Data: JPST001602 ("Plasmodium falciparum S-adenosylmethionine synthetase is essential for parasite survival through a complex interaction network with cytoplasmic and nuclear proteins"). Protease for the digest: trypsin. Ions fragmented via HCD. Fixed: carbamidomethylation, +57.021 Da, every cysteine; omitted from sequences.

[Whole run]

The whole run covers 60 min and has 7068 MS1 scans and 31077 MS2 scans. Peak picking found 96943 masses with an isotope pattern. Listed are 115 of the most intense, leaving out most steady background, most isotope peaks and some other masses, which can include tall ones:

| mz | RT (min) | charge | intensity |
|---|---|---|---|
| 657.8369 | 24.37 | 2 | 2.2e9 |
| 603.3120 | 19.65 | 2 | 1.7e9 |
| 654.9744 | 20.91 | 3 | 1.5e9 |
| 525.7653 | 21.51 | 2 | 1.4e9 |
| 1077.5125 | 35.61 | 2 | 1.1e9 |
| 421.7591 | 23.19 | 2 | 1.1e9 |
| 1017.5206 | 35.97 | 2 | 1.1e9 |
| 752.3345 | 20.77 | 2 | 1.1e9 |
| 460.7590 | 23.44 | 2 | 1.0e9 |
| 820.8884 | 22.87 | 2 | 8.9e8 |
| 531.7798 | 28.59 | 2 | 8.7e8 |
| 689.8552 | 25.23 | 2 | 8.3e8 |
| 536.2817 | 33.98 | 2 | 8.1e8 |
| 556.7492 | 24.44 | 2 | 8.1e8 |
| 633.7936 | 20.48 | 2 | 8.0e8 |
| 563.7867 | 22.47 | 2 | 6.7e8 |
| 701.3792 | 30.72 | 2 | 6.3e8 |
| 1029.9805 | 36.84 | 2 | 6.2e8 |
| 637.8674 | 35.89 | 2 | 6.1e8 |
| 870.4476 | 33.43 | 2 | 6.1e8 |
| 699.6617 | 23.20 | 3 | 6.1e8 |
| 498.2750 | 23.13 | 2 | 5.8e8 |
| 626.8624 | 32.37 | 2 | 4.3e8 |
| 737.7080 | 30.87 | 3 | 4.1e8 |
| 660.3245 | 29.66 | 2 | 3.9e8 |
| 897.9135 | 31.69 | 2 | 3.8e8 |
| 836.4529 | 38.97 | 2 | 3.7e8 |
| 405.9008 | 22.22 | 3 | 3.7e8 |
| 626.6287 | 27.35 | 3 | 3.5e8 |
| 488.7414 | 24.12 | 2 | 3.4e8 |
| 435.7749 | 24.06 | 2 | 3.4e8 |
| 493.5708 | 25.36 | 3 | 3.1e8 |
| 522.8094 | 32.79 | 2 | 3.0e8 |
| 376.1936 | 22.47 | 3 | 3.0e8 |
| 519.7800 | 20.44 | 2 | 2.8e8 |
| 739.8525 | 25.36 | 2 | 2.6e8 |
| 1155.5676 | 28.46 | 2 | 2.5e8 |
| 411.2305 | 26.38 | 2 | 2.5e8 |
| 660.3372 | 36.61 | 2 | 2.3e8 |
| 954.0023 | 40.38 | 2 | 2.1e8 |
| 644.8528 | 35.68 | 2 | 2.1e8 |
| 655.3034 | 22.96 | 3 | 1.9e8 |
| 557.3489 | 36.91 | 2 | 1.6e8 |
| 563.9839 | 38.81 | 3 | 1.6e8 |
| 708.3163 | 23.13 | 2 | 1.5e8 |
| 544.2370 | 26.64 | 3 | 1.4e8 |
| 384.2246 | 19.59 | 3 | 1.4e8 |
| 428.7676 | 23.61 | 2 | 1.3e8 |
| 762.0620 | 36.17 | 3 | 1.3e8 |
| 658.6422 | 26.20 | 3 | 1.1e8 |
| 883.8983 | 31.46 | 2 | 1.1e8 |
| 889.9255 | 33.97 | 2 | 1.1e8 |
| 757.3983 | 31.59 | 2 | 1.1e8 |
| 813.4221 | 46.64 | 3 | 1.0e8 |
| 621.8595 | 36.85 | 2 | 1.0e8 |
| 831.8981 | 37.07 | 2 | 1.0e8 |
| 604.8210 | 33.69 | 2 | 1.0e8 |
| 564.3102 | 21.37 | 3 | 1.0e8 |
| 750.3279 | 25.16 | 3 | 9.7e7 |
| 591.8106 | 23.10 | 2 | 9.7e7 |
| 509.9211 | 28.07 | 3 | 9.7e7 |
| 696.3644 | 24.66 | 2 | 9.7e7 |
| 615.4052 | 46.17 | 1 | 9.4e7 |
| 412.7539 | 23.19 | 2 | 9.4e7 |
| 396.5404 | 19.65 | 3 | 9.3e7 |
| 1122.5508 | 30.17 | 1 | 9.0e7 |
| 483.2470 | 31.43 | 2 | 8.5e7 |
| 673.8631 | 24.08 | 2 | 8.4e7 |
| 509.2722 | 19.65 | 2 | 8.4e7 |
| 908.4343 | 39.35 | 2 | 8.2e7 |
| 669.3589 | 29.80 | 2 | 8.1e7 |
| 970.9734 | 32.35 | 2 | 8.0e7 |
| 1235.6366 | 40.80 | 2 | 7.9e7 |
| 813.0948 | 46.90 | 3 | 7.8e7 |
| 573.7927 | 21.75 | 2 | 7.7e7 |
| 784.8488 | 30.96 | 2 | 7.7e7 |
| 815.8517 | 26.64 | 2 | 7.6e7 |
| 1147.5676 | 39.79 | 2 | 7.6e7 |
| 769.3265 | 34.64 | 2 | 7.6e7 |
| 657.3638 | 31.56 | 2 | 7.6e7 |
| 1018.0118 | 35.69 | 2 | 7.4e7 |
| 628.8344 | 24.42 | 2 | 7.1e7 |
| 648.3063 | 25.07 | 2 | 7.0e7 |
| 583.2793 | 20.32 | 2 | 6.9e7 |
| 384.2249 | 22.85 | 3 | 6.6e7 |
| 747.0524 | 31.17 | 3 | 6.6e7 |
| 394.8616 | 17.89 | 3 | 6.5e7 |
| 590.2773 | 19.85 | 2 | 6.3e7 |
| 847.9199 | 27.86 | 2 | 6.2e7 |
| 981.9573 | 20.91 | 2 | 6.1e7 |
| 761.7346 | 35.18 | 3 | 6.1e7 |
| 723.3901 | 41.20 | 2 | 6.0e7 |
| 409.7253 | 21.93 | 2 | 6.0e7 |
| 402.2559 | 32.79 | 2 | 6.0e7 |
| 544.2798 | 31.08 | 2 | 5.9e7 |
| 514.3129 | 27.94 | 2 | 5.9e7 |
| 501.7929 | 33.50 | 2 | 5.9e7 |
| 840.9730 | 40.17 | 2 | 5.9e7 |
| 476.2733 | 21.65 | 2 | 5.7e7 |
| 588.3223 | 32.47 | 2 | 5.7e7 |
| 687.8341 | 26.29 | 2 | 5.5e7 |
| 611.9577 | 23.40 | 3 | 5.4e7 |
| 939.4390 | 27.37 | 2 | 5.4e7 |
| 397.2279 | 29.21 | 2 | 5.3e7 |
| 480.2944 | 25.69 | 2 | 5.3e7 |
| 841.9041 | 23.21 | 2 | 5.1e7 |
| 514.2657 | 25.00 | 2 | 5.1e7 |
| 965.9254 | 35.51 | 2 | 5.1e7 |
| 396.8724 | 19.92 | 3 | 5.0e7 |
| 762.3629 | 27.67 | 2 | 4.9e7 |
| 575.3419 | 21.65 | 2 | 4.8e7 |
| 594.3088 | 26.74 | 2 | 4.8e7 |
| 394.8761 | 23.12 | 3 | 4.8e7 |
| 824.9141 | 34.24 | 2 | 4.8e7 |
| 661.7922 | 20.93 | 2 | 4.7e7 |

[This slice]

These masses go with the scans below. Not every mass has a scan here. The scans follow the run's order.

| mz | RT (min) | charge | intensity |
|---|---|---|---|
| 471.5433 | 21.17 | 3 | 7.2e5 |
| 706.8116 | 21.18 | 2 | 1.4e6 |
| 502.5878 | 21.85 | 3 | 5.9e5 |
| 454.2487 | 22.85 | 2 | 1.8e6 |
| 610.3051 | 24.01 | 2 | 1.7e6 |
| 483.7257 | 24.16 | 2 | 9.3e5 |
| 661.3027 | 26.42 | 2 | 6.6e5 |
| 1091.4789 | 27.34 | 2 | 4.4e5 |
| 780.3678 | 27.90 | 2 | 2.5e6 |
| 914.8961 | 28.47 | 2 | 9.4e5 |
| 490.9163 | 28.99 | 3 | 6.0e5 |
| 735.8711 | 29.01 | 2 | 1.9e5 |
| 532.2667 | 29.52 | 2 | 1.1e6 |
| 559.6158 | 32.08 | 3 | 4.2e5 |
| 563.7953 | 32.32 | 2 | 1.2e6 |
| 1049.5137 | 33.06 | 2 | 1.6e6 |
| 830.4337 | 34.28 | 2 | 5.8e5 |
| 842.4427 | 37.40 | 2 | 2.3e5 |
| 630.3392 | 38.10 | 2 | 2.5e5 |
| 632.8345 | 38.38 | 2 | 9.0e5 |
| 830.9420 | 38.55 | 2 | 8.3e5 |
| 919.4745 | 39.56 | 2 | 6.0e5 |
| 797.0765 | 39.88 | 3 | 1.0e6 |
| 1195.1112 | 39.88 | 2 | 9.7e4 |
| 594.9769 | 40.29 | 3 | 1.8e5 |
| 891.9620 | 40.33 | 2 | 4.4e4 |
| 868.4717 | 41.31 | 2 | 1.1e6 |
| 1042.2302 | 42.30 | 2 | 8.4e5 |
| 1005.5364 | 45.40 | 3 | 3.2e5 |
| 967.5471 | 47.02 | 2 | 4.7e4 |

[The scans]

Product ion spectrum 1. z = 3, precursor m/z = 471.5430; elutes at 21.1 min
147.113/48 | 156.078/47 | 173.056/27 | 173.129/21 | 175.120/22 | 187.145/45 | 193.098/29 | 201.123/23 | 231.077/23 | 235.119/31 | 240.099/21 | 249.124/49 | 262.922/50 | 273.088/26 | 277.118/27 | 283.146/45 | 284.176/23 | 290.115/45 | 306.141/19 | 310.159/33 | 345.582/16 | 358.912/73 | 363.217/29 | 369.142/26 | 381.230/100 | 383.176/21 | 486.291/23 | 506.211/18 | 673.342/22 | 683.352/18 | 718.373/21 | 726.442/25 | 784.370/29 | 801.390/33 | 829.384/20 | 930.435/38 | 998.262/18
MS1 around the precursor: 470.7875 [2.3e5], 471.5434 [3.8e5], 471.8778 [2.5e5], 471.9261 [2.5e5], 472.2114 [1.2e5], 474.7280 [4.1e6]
Interpreted peaks: 147.113 y1 | 173.056 b2 | 284.176 y2 | 363.217 y3-18 | 381.230 y3 | 673.342 y5 | 784.370 y6-17 | 801.390 y6 | 930.435 y7
What it could be:
* DGYFEQEYPHK [near certain, 99%]

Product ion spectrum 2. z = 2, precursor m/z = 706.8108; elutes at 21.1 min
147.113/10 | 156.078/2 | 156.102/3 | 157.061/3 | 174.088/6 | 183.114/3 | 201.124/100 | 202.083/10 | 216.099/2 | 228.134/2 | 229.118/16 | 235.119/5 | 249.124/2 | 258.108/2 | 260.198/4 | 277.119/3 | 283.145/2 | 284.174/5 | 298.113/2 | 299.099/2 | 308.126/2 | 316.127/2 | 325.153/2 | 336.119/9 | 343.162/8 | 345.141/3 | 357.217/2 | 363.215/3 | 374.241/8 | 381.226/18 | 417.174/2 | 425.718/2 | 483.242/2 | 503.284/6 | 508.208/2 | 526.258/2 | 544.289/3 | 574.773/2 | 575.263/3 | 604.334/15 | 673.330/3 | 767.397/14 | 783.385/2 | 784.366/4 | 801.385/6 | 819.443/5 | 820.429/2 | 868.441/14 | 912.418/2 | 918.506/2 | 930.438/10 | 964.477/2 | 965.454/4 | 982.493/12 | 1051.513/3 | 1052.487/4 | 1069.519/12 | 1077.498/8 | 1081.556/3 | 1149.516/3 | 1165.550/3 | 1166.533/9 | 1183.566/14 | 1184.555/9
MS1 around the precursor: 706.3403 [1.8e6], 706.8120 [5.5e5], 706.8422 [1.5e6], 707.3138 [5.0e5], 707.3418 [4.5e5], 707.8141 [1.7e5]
The same neutral mass as scan 1, in a different charge state and at about the same time. Shared peaks include that scan's y1, y2, y3, y5, y6 and y7.
Interpreted peaks: 147.113 y1 | 284.174 y2 | 308.126 a3 | 336.119 b3 | 363.215 y3-18 | 381.226 y3 | 544.289 y4 | 673.330 y5 | 783.385 y6-18 | 784.366 y6-17 | 801.385 y6 | 912.418 y7-18 | 930.438 y7 | 1077.498 y8
What it could be:
* DGYFEQEYPHK [near certain, 99%]

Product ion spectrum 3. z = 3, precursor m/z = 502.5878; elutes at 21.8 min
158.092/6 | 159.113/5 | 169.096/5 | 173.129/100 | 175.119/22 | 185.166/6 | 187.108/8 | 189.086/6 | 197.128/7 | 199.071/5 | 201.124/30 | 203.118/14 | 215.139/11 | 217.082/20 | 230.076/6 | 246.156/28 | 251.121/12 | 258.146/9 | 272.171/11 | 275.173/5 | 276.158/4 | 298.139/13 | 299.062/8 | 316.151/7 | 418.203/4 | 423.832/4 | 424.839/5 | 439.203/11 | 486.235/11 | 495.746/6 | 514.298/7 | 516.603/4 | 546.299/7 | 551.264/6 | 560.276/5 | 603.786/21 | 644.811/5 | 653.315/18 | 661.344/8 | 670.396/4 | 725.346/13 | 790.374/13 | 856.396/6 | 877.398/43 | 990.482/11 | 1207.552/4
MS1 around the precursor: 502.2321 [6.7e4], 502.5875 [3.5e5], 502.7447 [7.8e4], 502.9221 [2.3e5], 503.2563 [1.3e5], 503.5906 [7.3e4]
Interpreted peaks: 158.092 y1-17 | 159.113 VS-28 internal | 169.096 VS-18 internal | 173.129 a2 | 175.119 y1 | 187.108 VS internal | 189.086 SE-28 internal | 199.071 SE-18 internal | 201.124 b2 | 217.082 SE internal | 298.139 VSE-18 internal | 316.151 VSE internal | 418.203 y3 | 439.203 y7(2+) | 495.746 y8(2+) | 546.299 y4 | 551.264 y9-18(2+) | 603.786 y10(2+) | 644.811 y11-17(2+) | 653.315 y11(2+) | 790.374 y6 | 877.398 y7 | 990.482 y8
What it could be:
* SIVSEISEDKNER [near certain, 99%]

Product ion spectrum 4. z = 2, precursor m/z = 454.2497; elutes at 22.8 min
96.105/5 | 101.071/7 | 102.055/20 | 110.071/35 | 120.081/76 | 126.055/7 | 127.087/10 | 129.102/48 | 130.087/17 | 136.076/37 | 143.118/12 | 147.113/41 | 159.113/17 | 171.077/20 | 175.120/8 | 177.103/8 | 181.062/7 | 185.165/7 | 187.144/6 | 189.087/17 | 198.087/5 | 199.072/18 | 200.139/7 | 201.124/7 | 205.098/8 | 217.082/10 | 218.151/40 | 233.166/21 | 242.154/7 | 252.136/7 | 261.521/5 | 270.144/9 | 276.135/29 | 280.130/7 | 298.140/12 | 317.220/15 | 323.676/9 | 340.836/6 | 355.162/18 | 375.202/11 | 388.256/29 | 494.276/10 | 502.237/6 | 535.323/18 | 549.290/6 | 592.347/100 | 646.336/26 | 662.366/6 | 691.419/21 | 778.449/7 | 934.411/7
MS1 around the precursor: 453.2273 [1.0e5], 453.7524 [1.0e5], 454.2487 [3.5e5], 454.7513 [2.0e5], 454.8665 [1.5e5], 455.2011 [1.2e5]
Interpreted peaks: 102.055 a1 | 120.081 F immonium | 129.102 y1-18 | 130.087 y1-17 | 147.113 y1 | 177.103 GF-28 internal | 189.087 a2 | 199.072 b2-18 | 200.139 y2-18 | 201.124 y2-17 | 205.098 GF internal | 217.082 b2 | 218.151 y2 | 276.135 GFA internal | 298.140 b3-18 | 317.220 y3 | 355.162 b4-18 | 375.202 VGFA internal | 388.256 y4 | 502.237 b5-18 | 535.323 y5 | 592.347 y6 | 691.419 y7 | 778.449 y8
What it could be:
* ESVGFAVAK [near certain, 99%]

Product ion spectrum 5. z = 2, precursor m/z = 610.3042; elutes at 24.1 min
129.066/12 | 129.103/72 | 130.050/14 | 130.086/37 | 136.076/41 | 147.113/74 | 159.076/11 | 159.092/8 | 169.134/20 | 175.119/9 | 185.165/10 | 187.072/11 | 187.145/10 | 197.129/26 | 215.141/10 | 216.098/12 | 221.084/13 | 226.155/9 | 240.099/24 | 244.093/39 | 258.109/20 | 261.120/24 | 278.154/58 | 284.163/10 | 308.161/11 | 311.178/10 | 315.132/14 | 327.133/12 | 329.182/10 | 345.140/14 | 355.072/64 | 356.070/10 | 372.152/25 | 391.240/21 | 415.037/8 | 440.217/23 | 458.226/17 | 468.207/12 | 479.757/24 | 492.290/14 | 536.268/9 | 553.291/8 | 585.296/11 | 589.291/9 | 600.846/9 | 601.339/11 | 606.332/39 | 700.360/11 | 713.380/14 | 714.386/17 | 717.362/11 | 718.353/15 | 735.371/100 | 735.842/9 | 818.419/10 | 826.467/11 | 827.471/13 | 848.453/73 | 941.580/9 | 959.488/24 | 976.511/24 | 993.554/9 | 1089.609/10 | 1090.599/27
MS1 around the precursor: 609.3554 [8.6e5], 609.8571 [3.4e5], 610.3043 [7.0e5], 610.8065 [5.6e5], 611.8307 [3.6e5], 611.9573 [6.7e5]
Interpreted peaks: 129.103 y1-18 | 130.086 y1-17 | 147.113 y1 | 159.076 GE-28 internal | 187.072 GE internal | 187.145 TL-28 internal | 197.129 TL-18 internal | 215.141 TL internal | 216.098 a3 | 240.099 EQ-18 internal | 244.093 b3 | 258.109 EQ internal | 278.154 y2 | 315.132 GEQ internal | 327.133 ENT-18 internal | 329.182 NTL internal | 345.140 ENT internal | 372.152 b4 | 391.240 y3 | 458.226 IENT internal | 468.207 b5-17 | 479.757 y8-18(2+) | 492.290 y4 | 553.291 y9(2+) | 589.291 y5-17 | 606.332 y5 | 717.362 y6-18 | 718.353 y6-17 | 735.371 y6 | 848.453 y7 | 959.488 y8-17 | 976.511 y8
What it could be:
* GGEQIENTLMK [near certain, 99%]

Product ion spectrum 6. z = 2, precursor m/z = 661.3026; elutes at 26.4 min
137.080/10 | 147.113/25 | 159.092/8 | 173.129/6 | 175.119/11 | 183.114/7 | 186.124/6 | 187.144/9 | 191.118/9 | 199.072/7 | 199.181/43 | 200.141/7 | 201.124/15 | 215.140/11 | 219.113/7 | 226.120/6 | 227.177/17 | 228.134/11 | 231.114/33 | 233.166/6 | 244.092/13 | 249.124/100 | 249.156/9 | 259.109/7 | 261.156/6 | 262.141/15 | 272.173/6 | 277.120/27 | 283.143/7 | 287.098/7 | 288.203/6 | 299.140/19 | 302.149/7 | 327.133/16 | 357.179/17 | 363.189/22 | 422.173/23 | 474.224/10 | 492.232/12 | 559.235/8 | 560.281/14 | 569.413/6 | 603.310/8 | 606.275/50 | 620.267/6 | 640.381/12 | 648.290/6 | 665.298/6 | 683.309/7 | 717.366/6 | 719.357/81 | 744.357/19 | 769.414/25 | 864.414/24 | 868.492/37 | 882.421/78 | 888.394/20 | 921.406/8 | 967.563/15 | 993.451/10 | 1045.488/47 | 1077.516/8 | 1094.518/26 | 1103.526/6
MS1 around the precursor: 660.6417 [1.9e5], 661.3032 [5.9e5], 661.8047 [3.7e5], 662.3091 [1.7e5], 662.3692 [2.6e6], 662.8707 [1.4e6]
Interpreted peaks: 147.113 y1 | 200.141 LN-28 internal | 228.134 LN internal | 244.092 NE internal | 249.124 a2 | 259.109 b2-18 | 262.141 y2 | 277.120 b2 | 299.140 YY-28 internal | 327.133 YY internal | 357.179 LNE internal | 363.189 y3 | 422.173 b3-18 | 474.224 y4-18 | 492.232 y4 | 606.275 y5 | 719.357 y6 | 864.414 y7-18 | 882.421 y7 | 1045.488 y8
What it could be:
* EFYYLNETDK [near certain, 99%]

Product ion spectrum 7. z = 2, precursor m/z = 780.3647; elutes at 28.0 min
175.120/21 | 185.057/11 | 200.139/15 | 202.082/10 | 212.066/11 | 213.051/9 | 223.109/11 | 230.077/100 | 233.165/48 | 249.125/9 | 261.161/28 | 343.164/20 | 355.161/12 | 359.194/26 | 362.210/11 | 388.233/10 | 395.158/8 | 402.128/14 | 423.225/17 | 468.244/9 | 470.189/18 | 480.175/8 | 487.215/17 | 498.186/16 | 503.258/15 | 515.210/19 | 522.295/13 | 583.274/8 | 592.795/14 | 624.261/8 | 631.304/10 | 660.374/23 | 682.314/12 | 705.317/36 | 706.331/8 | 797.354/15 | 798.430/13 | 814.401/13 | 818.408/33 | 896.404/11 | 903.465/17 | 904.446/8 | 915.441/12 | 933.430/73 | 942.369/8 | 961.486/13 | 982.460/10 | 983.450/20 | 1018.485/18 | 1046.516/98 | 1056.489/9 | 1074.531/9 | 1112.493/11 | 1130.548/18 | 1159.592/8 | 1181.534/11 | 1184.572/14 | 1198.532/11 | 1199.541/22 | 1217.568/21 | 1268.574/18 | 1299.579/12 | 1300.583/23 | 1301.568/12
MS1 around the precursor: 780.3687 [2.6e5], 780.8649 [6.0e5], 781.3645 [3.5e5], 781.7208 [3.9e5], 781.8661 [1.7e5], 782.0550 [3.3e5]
Interpreted peaks: 202.082 a2 | 212.066 b2-18 | 213.051 b2-17 | 230.077 b2 | 343.164 b3 | 423.225 y3 | 522.295 y4 | 814.401 y6 | 915.441 y7 | 1130.548 y9 | 1199.541 y10-18 | 1217.568 y10
What it could be:
* DNLSSQTYEVFEK [near certain, 99%]

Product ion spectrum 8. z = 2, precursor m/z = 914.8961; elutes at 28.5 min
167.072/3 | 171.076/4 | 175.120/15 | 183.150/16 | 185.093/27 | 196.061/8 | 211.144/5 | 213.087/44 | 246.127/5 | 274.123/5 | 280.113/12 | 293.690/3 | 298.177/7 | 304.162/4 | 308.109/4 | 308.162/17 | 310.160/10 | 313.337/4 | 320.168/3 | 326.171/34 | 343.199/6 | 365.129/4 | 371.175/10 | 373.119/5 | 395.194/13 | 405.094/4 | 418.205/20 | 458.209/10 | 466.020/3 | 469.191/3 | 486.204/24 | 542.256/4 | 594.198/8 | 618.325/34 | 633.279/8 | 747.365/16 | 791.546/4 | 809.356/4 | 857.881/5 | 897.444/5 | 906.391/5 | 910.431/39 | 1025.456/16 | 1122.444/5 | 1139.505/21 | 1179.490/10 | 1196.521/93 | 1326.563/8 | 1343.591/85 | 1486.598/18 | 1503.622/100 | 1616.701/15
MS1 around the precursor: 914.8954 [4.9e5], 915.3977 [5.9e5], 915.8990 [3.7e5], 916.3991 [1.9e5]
Interpreted peaks: 175.120 y1 | 183.150 PI-28 internal | 185.093 a2 | 211.144 PI internal | 213.087 b2 | 246.127 IC-28 internal | 274.123 IC internal | 280.113 CF-28 internal | 298.177 a3 | 304.162 y2 | 308.109 CF internal | 308.162 b3-18 | 326.171 b3 | 365.129 CFG internal | 371.175 PIC internal | 418.205 y3 | 458.209 a4 | 486.204 b4 | 618.325 y5 | 633.279 b5 | 747.365 y6 | 906.391 precursor-17(2+) | 910.431 y7 | 1025.456 y8 | 1139.505 y9 | 1179.490 y10-17 | 1196.521 y10 | 1326.563 y11-17 | 1343.591 y11 | 1486.598 y12-17 | 1503.622 y12 | 1616.701 y13
What it could be:
* DPICFGNDYESINER [near certain, 99%]

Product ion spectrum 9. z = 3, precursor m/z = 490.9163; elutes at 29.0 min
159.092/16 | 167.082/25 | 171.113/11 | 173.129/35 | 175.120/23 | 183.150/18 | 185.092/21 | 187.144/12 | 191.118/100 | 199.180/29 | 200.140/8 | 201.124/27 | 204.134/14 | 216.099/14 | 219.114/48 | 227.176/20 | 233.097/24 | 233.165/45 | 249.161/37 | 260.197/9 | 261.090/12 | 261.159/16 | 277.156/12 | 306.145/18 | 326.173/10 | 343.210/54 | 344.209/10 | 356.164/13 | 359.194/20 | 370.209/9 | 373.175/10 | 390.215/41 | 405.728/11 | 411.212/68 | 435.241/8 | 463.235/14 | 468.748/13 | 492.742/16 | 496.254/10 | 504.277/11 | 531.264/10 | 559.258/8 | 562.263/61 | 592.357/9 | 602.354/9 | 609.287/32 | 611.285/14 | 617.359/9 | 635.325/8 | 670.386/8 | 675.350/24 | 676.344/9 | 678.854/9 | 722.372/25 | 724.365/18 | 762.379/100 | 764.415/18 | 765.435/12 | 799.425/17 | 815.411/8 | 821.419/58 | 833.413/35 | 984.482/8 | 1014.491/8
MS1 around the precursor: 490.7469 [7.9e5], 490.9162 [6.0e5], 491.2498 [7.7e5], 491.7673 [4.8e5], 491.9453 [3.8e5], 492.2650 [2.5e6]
Interpreted peaks: 233.097 a2 | 261.090 b2 | 306.145 y5(2+) | 356.164 b3-18 | 359.194 y3 | 411.212 y7(2+) | 492.742 y8(2+) | 496.254 y4 | 611.285 y5 | 724.365 y6 | 821.419 y7 | 984.482 y8
What it could be:
* EMILYPIDHPDK [near certain, 99%]
Likely co-fragmented peptide: FASLGDWGK, 2+, precursor 490.75. Ions: 204.134 y2 | 219.114 b2 | 390.215 y3 | 562.263 y5 | 675.350 y6 | 762.379 y7 | 833.413 y8

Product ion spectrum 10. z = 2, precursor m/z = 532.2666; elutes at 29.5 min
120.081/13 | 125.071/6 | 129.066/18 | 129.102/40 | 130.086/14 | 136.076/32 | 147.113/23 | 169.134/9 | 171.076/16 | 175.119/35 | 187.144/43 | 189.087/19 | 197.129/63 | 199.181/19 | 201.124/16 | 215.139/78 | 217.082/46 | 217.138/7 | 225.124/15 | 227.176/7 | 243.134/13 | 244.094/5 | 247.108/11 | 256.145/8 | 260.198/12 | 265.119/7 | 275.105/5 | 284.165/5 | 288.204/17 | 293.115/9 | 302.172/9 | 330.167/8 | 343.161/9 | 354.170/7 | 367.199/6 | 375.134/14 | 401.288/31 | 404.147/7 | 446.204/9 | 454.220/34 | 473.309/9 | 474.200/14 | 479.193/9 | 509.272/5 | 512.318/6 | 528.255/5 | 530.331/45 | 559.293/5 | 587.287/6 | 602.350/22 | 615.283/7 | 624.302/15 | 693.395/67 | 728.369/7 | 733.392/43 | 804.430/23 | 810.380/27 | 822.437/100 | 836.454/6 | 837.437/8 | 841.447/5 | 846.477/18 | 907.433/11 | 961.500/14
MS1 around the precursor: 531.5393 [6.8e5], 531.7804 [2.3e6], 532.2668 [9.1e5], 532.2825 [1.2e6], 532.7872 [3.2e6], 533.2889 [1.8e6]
Interpreted peaks: 120.081 F immonium | 129.102 a2 | 130.086 y1-17 | 147.113 y1 | 454.220 y7(2+) | 509.272 y4 | 624.302 y5 | 810.380 y6 | 907.433 y7
What it could be:
* GVPWDNFTK [very likely, 90%]
Likely co-fragmented peptide: TDLMENVIK, 2+, precursor 531.78. Ions: 217.082 b2 | 260.198 y2 | 330.167 b3 | 473.309 y4 | 602.350 y5 | 733.392 y6 | 846.477 y7 | 961.500 y8

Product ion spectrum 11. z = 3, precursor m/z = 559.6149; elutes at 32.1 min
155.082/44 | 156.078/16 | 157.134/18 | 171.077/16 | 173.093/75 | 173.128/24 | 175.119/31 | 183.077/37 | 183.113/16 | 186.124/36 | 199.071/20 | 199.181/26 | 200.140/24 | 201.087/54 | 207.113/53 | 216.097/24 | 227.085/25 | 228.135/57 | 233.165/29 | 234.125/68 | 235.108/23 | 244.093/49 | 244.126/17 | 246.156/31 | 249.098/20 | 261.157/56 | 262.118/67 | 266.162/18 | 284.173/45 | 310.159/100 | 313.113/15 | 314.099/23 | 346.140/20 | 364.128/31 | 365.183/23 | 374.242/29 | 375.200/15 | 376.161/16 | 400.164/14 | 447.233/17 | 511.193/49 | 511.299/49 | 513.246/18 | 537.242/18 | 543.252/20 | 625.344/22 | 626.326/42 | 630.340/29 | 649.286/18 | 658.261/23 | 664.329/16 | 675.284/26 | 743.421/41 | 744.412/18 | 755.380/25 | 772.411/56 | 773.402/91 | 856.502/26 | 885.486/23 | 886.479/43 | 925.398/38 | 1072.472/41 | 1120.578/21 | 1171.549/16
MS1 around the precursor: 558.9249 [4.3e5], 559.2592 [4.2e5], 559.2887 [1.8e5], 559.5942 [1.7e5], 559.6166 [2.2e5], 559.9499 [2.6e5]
Interpreted peaks: 173.093 a2 | 183.077 b2-18 | 201.087 b2 | 244.126 y2-17 | 261.157 y2 | 374.242 y3 | 400.164 FN(deam)H internal | 511.299 y4 | 513.246 LFN(deam)H internal | 626.326 y5 | 773.402 y6 | 886.479 y7 | 1120.578 y9
What it could be:
* EALNESFLFN(deam)HLNK [very likely, 95%]

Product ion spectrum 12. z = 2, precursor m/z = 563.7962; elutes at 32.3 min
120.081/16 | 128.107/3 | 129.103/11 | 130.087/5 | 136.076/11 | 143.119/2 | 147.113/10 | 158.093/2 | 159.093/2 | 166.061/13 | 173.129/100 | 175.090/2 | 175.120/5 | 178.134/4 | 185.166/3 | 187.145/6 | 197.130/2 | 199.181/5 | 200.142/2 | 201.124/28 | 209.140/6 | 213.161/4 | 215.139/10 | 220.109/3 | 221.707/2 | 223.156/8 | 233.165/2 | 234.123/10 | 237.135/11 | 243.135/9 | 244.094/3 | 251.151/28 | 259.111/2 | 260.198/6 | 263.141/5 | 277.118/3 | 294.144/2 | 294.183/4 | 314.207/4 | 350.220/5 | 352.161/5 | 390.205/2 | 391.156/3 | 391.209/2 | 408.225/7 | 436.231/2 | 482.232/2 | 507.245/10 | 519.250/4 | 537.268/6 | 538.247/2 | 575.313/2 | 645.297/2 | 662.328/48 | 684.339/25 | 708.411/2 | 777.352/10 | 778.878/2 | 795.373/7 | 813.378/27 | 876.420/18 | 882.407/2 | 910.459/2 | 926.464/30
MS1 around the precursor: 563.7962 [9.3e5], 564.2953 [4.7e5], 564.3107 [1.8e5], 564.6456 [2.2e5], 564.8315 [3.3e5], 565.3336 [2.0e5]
Interpreted peaks: 120.081 F immonium | 129.103 y1-18 | 130.087 y1-17 | 147.113 y1 | 173.129 a2 | 201.124 b2 | 215.139 IE-28 internal | 243.135 IE internal | 244.094 EN internal | 277.118 EF internal | 294.183 y2 | 314.207 b3 | 390.205 IEF internal | 408.225 y3 | 537.268 y4 | 684.339 y5 | 795.373 y6-18 | 813.378 y6 | 926.464 y7
What it could be:
* SIIEFENFK [near certain, 99%]

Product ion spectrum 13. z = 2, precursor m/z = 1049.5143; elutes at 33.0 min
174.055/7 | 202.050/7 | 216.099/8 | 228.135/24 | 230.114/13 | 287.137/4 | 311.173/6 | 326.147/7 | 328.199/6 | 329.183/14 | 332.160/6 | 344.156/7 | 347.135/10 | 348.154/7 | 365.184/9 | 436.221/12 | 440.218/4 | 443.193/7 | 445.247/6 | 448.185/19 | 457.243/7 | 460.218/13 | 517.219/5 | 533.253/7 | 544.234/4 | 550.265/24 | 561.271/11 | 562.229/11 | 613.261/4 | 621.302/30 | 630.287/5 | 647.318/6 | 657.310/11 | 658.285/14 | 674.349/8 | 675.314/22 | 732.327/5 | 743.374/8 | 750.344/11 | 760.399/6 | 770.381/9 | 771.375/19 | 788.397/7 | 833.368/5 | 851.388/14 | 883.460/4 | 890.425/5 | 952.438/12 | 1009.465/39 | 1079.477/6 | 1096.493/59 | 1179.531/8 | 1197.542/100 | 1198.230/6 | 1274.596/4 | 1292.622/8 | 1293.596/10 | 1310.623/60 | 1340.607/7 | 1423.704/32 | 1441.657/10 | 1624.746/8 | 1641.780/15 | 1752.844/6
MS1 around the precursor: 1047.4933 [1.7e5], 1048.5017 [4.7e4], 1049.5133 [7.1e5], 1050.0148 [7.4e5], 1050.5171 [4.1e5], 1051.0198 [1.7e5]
Interpreted peaks: 228.135 b2 | 287.137 y2-17 | 440.218 b4 | 544.234 y4-17 | 561.271 y4 | 657.310 y5-18 | 658.285 y5-17 | 675.314 y5 | 1423.704 b12 | 1641.780 y13-17
What it could be:
* INDPYDYLKSITNQEER [long shot, 35%]

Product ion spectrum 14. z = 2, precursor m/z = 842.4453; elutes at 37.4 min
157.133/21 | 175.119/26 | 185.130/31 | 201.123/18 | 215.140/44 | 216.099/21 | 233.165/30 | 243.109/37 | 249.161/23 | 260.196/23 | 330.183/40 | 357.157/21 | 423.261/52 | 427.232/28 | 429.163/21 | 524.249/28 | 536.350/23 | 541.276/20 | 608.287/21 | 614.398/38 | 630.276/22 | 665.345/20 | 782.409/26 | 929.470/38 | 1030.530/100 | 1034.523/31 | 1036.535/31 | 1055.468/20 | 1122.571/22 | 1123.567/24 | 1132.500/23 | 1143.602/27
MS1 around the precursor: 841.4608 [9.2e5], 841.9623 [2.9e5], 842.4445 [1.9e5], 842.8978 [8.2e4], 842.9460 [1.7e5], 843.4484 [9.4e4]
Interpreted peaks: 157.133 a2 | 185.130 b2 | 215.140 IT internal | 243.109 NQ internal | 260.196 y2 | 423.261 y3 | 427.232 b4 | 524.249 b5-17 | 536.350 y4 | 541.276 b5 | 782.409 y6 | 929.470 y7 | 1030.530 y8 | 1143.602 y9
What it could be:
* IANQNITFDMIYIK [near certain, 99%]

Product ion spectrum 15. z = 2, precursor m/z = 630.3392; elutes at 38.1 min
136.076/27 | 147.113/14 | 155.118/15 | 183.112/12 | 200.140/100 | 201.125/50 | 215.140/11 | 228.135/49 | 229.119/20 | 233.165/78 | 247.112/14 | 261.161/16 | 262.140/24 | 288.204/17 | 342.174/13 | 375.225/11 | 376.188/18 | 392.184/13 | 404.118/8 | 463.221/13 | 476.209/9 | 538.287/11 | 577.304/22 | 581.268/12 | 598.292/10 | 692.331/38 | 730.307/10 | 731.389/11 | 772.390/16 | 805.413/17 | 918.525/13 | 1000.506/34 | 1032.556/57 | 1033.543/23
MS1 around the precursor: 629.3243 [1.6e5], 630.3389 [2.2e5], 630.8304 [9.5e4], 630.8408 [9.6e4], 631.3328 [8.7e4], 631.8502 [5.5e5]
Interpreted peaks: 147.113 y1 | 200.140 a2 | 201.125 ID-28 internal | 228.135 b2 | 229.119 ID internal | 262.140 y2 | 342.174 b3 | 577.304 y5 | 692.331 y6 | 805.413 y7
What it could be:
* NLNLIDLAMDK [near certain, 99%]

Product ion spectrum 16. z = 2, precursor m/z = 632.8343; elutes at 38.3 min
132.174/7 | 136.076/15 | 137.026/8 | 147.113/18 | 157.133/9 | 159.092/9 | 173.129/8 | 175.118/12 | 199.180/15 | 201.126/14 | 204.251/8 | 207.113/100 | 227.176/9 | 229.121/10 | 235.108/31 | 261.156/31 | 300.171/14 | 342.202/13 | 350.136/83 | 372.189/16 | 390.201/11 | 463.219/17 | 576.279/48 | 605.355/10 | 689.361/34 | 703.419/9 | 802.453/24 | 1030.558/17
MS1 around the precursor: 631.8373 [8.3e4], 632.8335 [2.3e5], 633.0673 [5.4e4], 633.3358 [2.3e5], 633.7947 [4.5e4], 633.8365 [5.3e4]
Interpreted peaks: 147.113 y1 | 159.092 W immonium | 199.180 LI-28 internal | 201.126 DL-28 internal | 207.113 a2 | 227.176 LI internal | 229.121 DL internal | 235.108 b2 | 261.156 y2 | 300.171 IW internal | 342.202 DLI internal | 350.136 b3 | 372.189 y3-18 | 390.201 y3 | 463.219 b4 | 576.279 y4 | 689.361 y5 | 802.453 y6 | 1030.558 y8
What it could be:
* SFDLIIWENK [near certain, 99%]

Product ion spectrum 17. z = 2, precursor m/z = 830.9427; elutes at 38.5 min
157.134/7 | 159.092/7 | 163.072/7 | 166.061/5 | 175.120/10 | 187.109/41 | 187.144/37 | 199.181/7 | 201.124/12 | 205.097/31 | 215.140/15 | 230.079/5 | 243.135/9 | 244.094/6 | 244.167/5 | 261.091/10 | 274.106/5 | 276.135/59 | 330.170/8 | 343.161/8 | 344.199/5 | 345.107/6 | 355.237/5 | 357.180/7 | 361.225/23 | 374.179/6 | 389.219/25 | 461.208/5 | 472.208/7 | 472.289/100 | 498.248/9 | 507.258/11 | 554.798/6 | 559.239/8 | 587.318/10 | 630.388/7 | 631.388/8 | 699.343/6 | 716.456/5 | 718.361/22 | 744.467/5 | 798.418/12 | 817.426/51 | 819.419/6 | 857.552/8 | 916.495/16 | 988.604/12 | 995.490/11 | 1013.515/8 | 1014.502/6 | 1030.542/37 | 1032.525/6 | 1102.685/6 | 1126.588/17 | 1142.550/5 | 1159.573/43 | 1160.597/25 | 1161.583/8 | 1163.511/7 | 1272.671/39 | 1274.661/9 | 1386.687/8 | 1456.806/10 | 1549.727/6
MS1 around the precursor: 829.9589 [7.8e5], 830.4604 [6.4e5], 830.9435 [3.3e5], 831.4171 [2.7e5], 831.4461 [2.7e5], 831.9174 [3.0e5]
Interpreted peaks: 175.120 y1 | 201.124 VT internal | 205.097 b2 | 215.140 LE-28 internal | 243.135 LE internal | 244.094 EN internal | 276.135 b3 | 343.161 ENV internal | 355.237 GAIL internal | 357.180 LEN internal | 361.225 a4 | 389.219 b4 | 472.289 y4 | 507.258 y9-17(2+) | 587.318 y5 | 718.361 y6 | 817.426 y7 | 916.495 y8 | 1013.515 y9-17 | 1030.542 y9 | 1142.550 y10-17 | 1159.573 y10 | 1272.671 y11 | 1456.806 y13
What it could be:
* FGAILENVVMDPVTR [near certain, 99%]

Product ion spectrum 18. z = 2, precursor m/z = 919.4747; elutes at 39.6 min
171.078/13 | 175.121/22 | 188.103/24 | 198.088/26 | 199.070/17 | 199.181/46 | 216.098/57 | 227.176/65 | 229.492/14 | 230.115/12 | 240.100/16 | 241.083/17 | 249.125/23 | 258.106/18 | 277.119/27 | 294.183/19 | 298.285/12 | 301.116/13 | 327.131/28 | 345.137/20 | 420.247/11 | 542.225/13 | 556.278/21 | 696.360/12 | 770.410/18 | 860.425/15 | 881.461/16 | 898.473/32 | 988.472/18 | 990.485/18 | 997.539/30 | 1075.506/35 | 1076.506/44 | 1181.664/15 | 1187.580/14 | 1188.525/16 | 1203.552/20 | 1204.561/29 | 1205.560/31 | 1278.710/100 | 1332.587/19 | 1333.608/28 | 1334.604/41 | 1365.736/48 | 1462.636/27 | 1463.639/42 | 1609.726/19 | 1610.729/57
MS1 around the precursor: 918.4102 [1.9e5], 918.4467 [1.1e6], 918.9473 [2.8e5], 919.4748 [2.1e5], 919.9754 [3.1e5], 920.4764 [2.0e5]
Interpreted peaks: 188.103 a2 | 198.088 b2-18 | 199.070 b2-17 | 216.098 b2 | 294.183 y2 | 327.131 b3-18 | 345.137 b3 | 542.225 b5-18 | 556.278 y4 | 770.410 y6 | 898.473 y7 | 997.539 y8 | 1181.664 y10 | 1278.710 y11 | 1365.736 y12
What it could be:
* NTEQSPALVQTIDFFK [near certain, 99%]

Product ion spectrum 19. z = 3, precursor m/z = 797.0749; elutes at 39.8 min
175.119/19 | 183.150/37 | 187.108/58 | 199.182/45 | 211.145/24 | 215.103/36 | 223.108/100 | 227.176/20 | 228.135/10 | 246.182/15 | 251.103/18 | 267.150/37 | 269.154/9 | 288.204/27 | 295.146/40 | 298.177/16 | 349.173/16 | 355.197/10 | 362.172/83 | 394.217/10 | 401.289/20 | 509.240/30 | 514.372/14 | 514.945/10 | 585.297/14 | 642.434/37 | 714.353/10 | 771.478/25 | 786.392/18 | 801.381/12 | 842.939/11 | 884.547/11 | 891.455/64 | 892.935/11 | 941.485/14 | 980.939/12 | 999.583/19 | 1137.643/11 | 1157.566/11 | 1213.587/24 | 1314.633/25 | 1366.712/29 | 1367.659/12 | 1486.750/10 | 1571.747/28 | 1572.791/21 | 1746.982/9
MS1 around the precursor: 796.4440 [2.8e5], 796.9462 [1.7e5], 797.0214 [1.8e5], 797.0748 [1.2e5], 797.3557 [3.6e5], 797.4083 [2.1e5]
Interpreted peaks: 187.108 a2 | 215.103 b2 | 298.177 PIS internal | 349.173 y3 | 355.197 PISG internal | 362.172 b3 | 394.217 VFF internal | 509.240 b4 | 585.297 y5 | 714.353 y6 | 786.392 y15(2+) | 801.381 y7 | 842.939 y16(2+) | 891.455 y17(2+) | 1213.587 y11 | 1314.633 y12 | 1571.747 y15
What it could be:
* DVFFVPISGLTGQNLSEHVSDK [near certain, 99%]

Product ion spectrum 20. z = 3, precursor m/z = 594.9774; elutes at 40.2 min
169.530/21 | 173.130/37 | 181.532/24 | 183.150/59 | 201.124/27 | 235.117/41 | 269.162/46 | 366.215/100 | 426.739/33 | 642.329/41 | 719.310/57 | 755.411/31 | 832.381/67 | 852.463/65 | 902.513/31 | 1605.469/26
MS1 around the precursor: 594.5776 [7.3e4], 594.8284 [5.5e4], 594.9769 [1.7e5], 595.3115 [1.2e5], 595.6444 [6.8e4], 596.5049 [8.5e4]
Interpreted peaks: 173.130 SI-28 internal | 201.124 SI internal | 235.117 PH internal | 269.162 y2 | 366.215 y3 | 426.739 y7(2+) | 642.329 y5 | 719.310 b6 | 755.411 y6 | 832.381 b7 | 852.463 y7
What it could be:
* KDCIDSIVPIFEPHI [near certain, 99%]

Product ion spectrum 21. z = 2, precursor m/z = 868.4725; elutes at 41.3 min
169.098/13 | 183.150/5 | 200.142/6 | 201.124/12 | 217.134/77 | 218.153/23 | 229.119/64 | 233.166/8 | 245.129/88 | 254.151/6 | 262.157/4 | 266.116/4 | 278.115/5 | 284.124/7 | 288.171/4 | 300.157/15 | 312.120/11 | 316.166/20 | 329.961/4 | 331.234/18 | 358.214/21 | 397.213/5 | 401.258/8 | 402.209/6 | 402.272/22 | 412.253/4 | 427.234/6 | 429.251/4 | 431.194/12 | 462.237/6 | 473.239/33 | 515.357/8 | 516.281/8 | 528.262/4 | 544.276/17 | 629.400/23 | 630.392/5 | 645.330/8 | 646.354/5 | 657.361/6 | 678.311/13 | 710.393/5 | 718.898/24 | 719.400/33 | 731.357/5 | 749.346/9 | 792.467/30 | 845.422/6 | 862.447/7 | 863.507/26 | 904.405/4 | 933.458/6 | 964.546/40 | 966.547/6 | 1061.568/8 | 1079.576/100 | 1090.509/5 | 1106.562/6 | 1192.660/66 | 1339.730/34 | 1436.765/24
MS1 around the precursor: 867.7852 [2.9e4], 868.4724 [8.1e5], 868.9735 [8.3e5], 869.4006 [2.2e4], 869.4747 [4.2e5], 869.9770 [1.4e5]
Interpreted peaks: 169.098 AP internal | 200.142 y2-18 | 201.124 a2 | 217.134 PF-28 internal | 218.153 y2 | 229.119 b2 | 245.129 PF internal | 278.115 YN internal | 284.124 DAP internal | 300.157 b3 | 316.166 APF internal | 331.234 y3 | 358.214 PFI internal | 397.213 b4 | 402.272 y4 | 429.251 APFI internal | 431.194 DAPF internal | 462.237 AYNL internal | 473.239 PFID internal | 515.357 y5 | 516.281 a5 | 544.276 b5 | 629.400 y6 | 645.330 PFIDTA internal | 657.361 b6 | 710.393 y13-17(2+) | 718.898 y13(2+) | 719.400 y13(2+) M+1 | 792.467 y7 | 863.507 y8 | 964.546 y9 | 1061.568 y10-18 | 1079.576 y10 | 1192.660 y11 | 1339.730 y12 | 1436.765 y13
What it could be:
* LDAPFIDTAYNLALAK [near certain, 99%]

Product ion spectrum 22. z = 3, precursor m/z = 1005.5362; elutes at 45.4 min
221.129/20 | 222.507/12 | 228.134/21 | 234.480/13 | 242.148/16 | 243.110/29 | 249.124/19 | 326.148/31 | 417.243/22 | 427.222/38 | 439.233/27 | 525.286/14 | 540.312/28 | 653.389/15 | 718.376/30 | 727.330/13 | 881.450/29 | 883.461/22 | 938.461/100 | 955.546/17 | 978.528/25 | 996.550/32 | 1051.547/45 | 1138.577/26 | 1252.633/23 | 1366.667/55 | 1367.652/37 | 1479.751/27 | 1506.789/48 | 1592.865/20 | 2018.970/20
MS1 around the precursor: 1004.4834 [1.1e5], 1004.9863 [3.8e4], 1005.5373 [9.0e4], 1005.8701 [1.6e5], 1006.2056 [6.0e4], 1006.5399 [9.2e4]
Interpreted peaks: 228.134 VQ internal | 243.110 b2 | 326.148 b3-18 | 417.243 y3 | 427.222 PSLE internal | 439.233 b4-18 | 653.389 PSLEII internal | 718.376 y6 | 883.461 b8 | 938.461 y8 | 996.550 b9 | 1051.547 y9 | 1138.577 y10 | 1252.633 y11 | 1366.667 y12 | 1479.751 y13
What it could be:
* NQTIAVQQLPSLEIINNSIGYATELER [very likely, 90%]

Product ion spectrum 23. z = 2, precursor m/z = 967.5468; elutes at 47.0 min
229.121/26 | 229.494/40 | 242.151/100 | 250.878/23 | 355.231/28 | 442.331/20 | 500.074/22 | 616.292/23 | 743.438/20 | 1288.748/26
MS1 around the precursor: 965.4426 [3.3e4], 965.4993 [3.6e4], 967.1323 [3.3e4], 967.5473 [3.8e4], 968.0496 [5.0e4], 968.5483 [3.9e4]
Interpreted peaks: 242.151 b2 | 355.231 b3 | 743.438 y6 | 1288.748 y11
What it could be:
* IQIYQSLTMLIQNIQK [very likely, 90%]

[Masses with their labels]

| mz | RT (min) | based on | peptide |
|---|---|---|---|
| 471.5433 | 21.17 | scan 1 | DGYFEQEYPHK |
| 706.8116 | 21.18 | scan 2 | DGYFEQEYPHK |
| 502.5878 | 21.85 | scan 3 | SIVSEISEDKNER |
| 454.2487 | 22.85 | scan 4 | ESVGFAVAK |
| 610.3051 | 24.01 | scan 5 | GGEQIENTLMK |
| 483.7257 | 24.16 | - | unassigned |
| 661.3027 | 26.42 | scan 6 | EFYYLNETDK |
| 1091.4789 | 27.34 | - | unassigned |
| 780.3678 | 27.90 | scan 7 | DNLSSQTYEVFEK |
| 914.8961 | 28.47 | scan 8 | DPICFGNDYESINER |
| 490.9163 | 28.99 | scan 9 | EMILYPIDHPDK |
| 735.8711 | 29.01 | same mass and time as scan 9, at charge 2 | EMILYPIDHPDK |
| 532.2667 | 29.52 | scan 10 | GVPWDNFTK |
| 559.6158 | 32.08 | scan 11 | EALNESFLFN(deam)HLNK |
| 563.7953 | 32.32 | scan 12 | SIIEFENFK |
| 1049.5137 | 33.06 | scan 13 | INDPYDYLKSITNQEER (only a guess) |
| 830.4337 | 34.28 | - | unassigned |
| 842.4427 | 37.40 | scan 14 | IANQNITFDMIYIK |
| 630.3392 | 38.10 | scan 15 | NLNLIDLAMDK |
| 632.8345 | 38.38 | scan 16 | SFDLIIWENK |
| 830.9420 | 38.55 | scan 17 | FGAILENVVMDPVTR |
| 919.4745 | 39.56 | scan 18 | NTEQSPALVQTIDFFK |
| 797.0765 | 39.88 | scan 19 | DVFFVPISGLTGQNLSEHVSDK |
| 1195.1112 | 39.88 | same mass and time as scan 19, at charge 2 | DVFFVPISGLTGQNLSEHVSDK |
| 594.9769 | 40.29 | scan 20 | KDCIDSIVPIFEPHI |
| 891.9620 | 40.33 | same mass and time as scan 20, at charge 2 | KDCIDSIVPIFEPHI |
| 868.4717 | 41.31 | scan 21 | LDAPFIDTAYNLALAK |
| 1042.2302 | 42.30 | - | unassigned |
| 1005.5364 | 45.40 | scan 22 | NQTIAVQQLPSLEIINNSIGYATELER |
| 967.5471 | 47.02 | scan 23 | IQIYQSLTMLIQNIQK |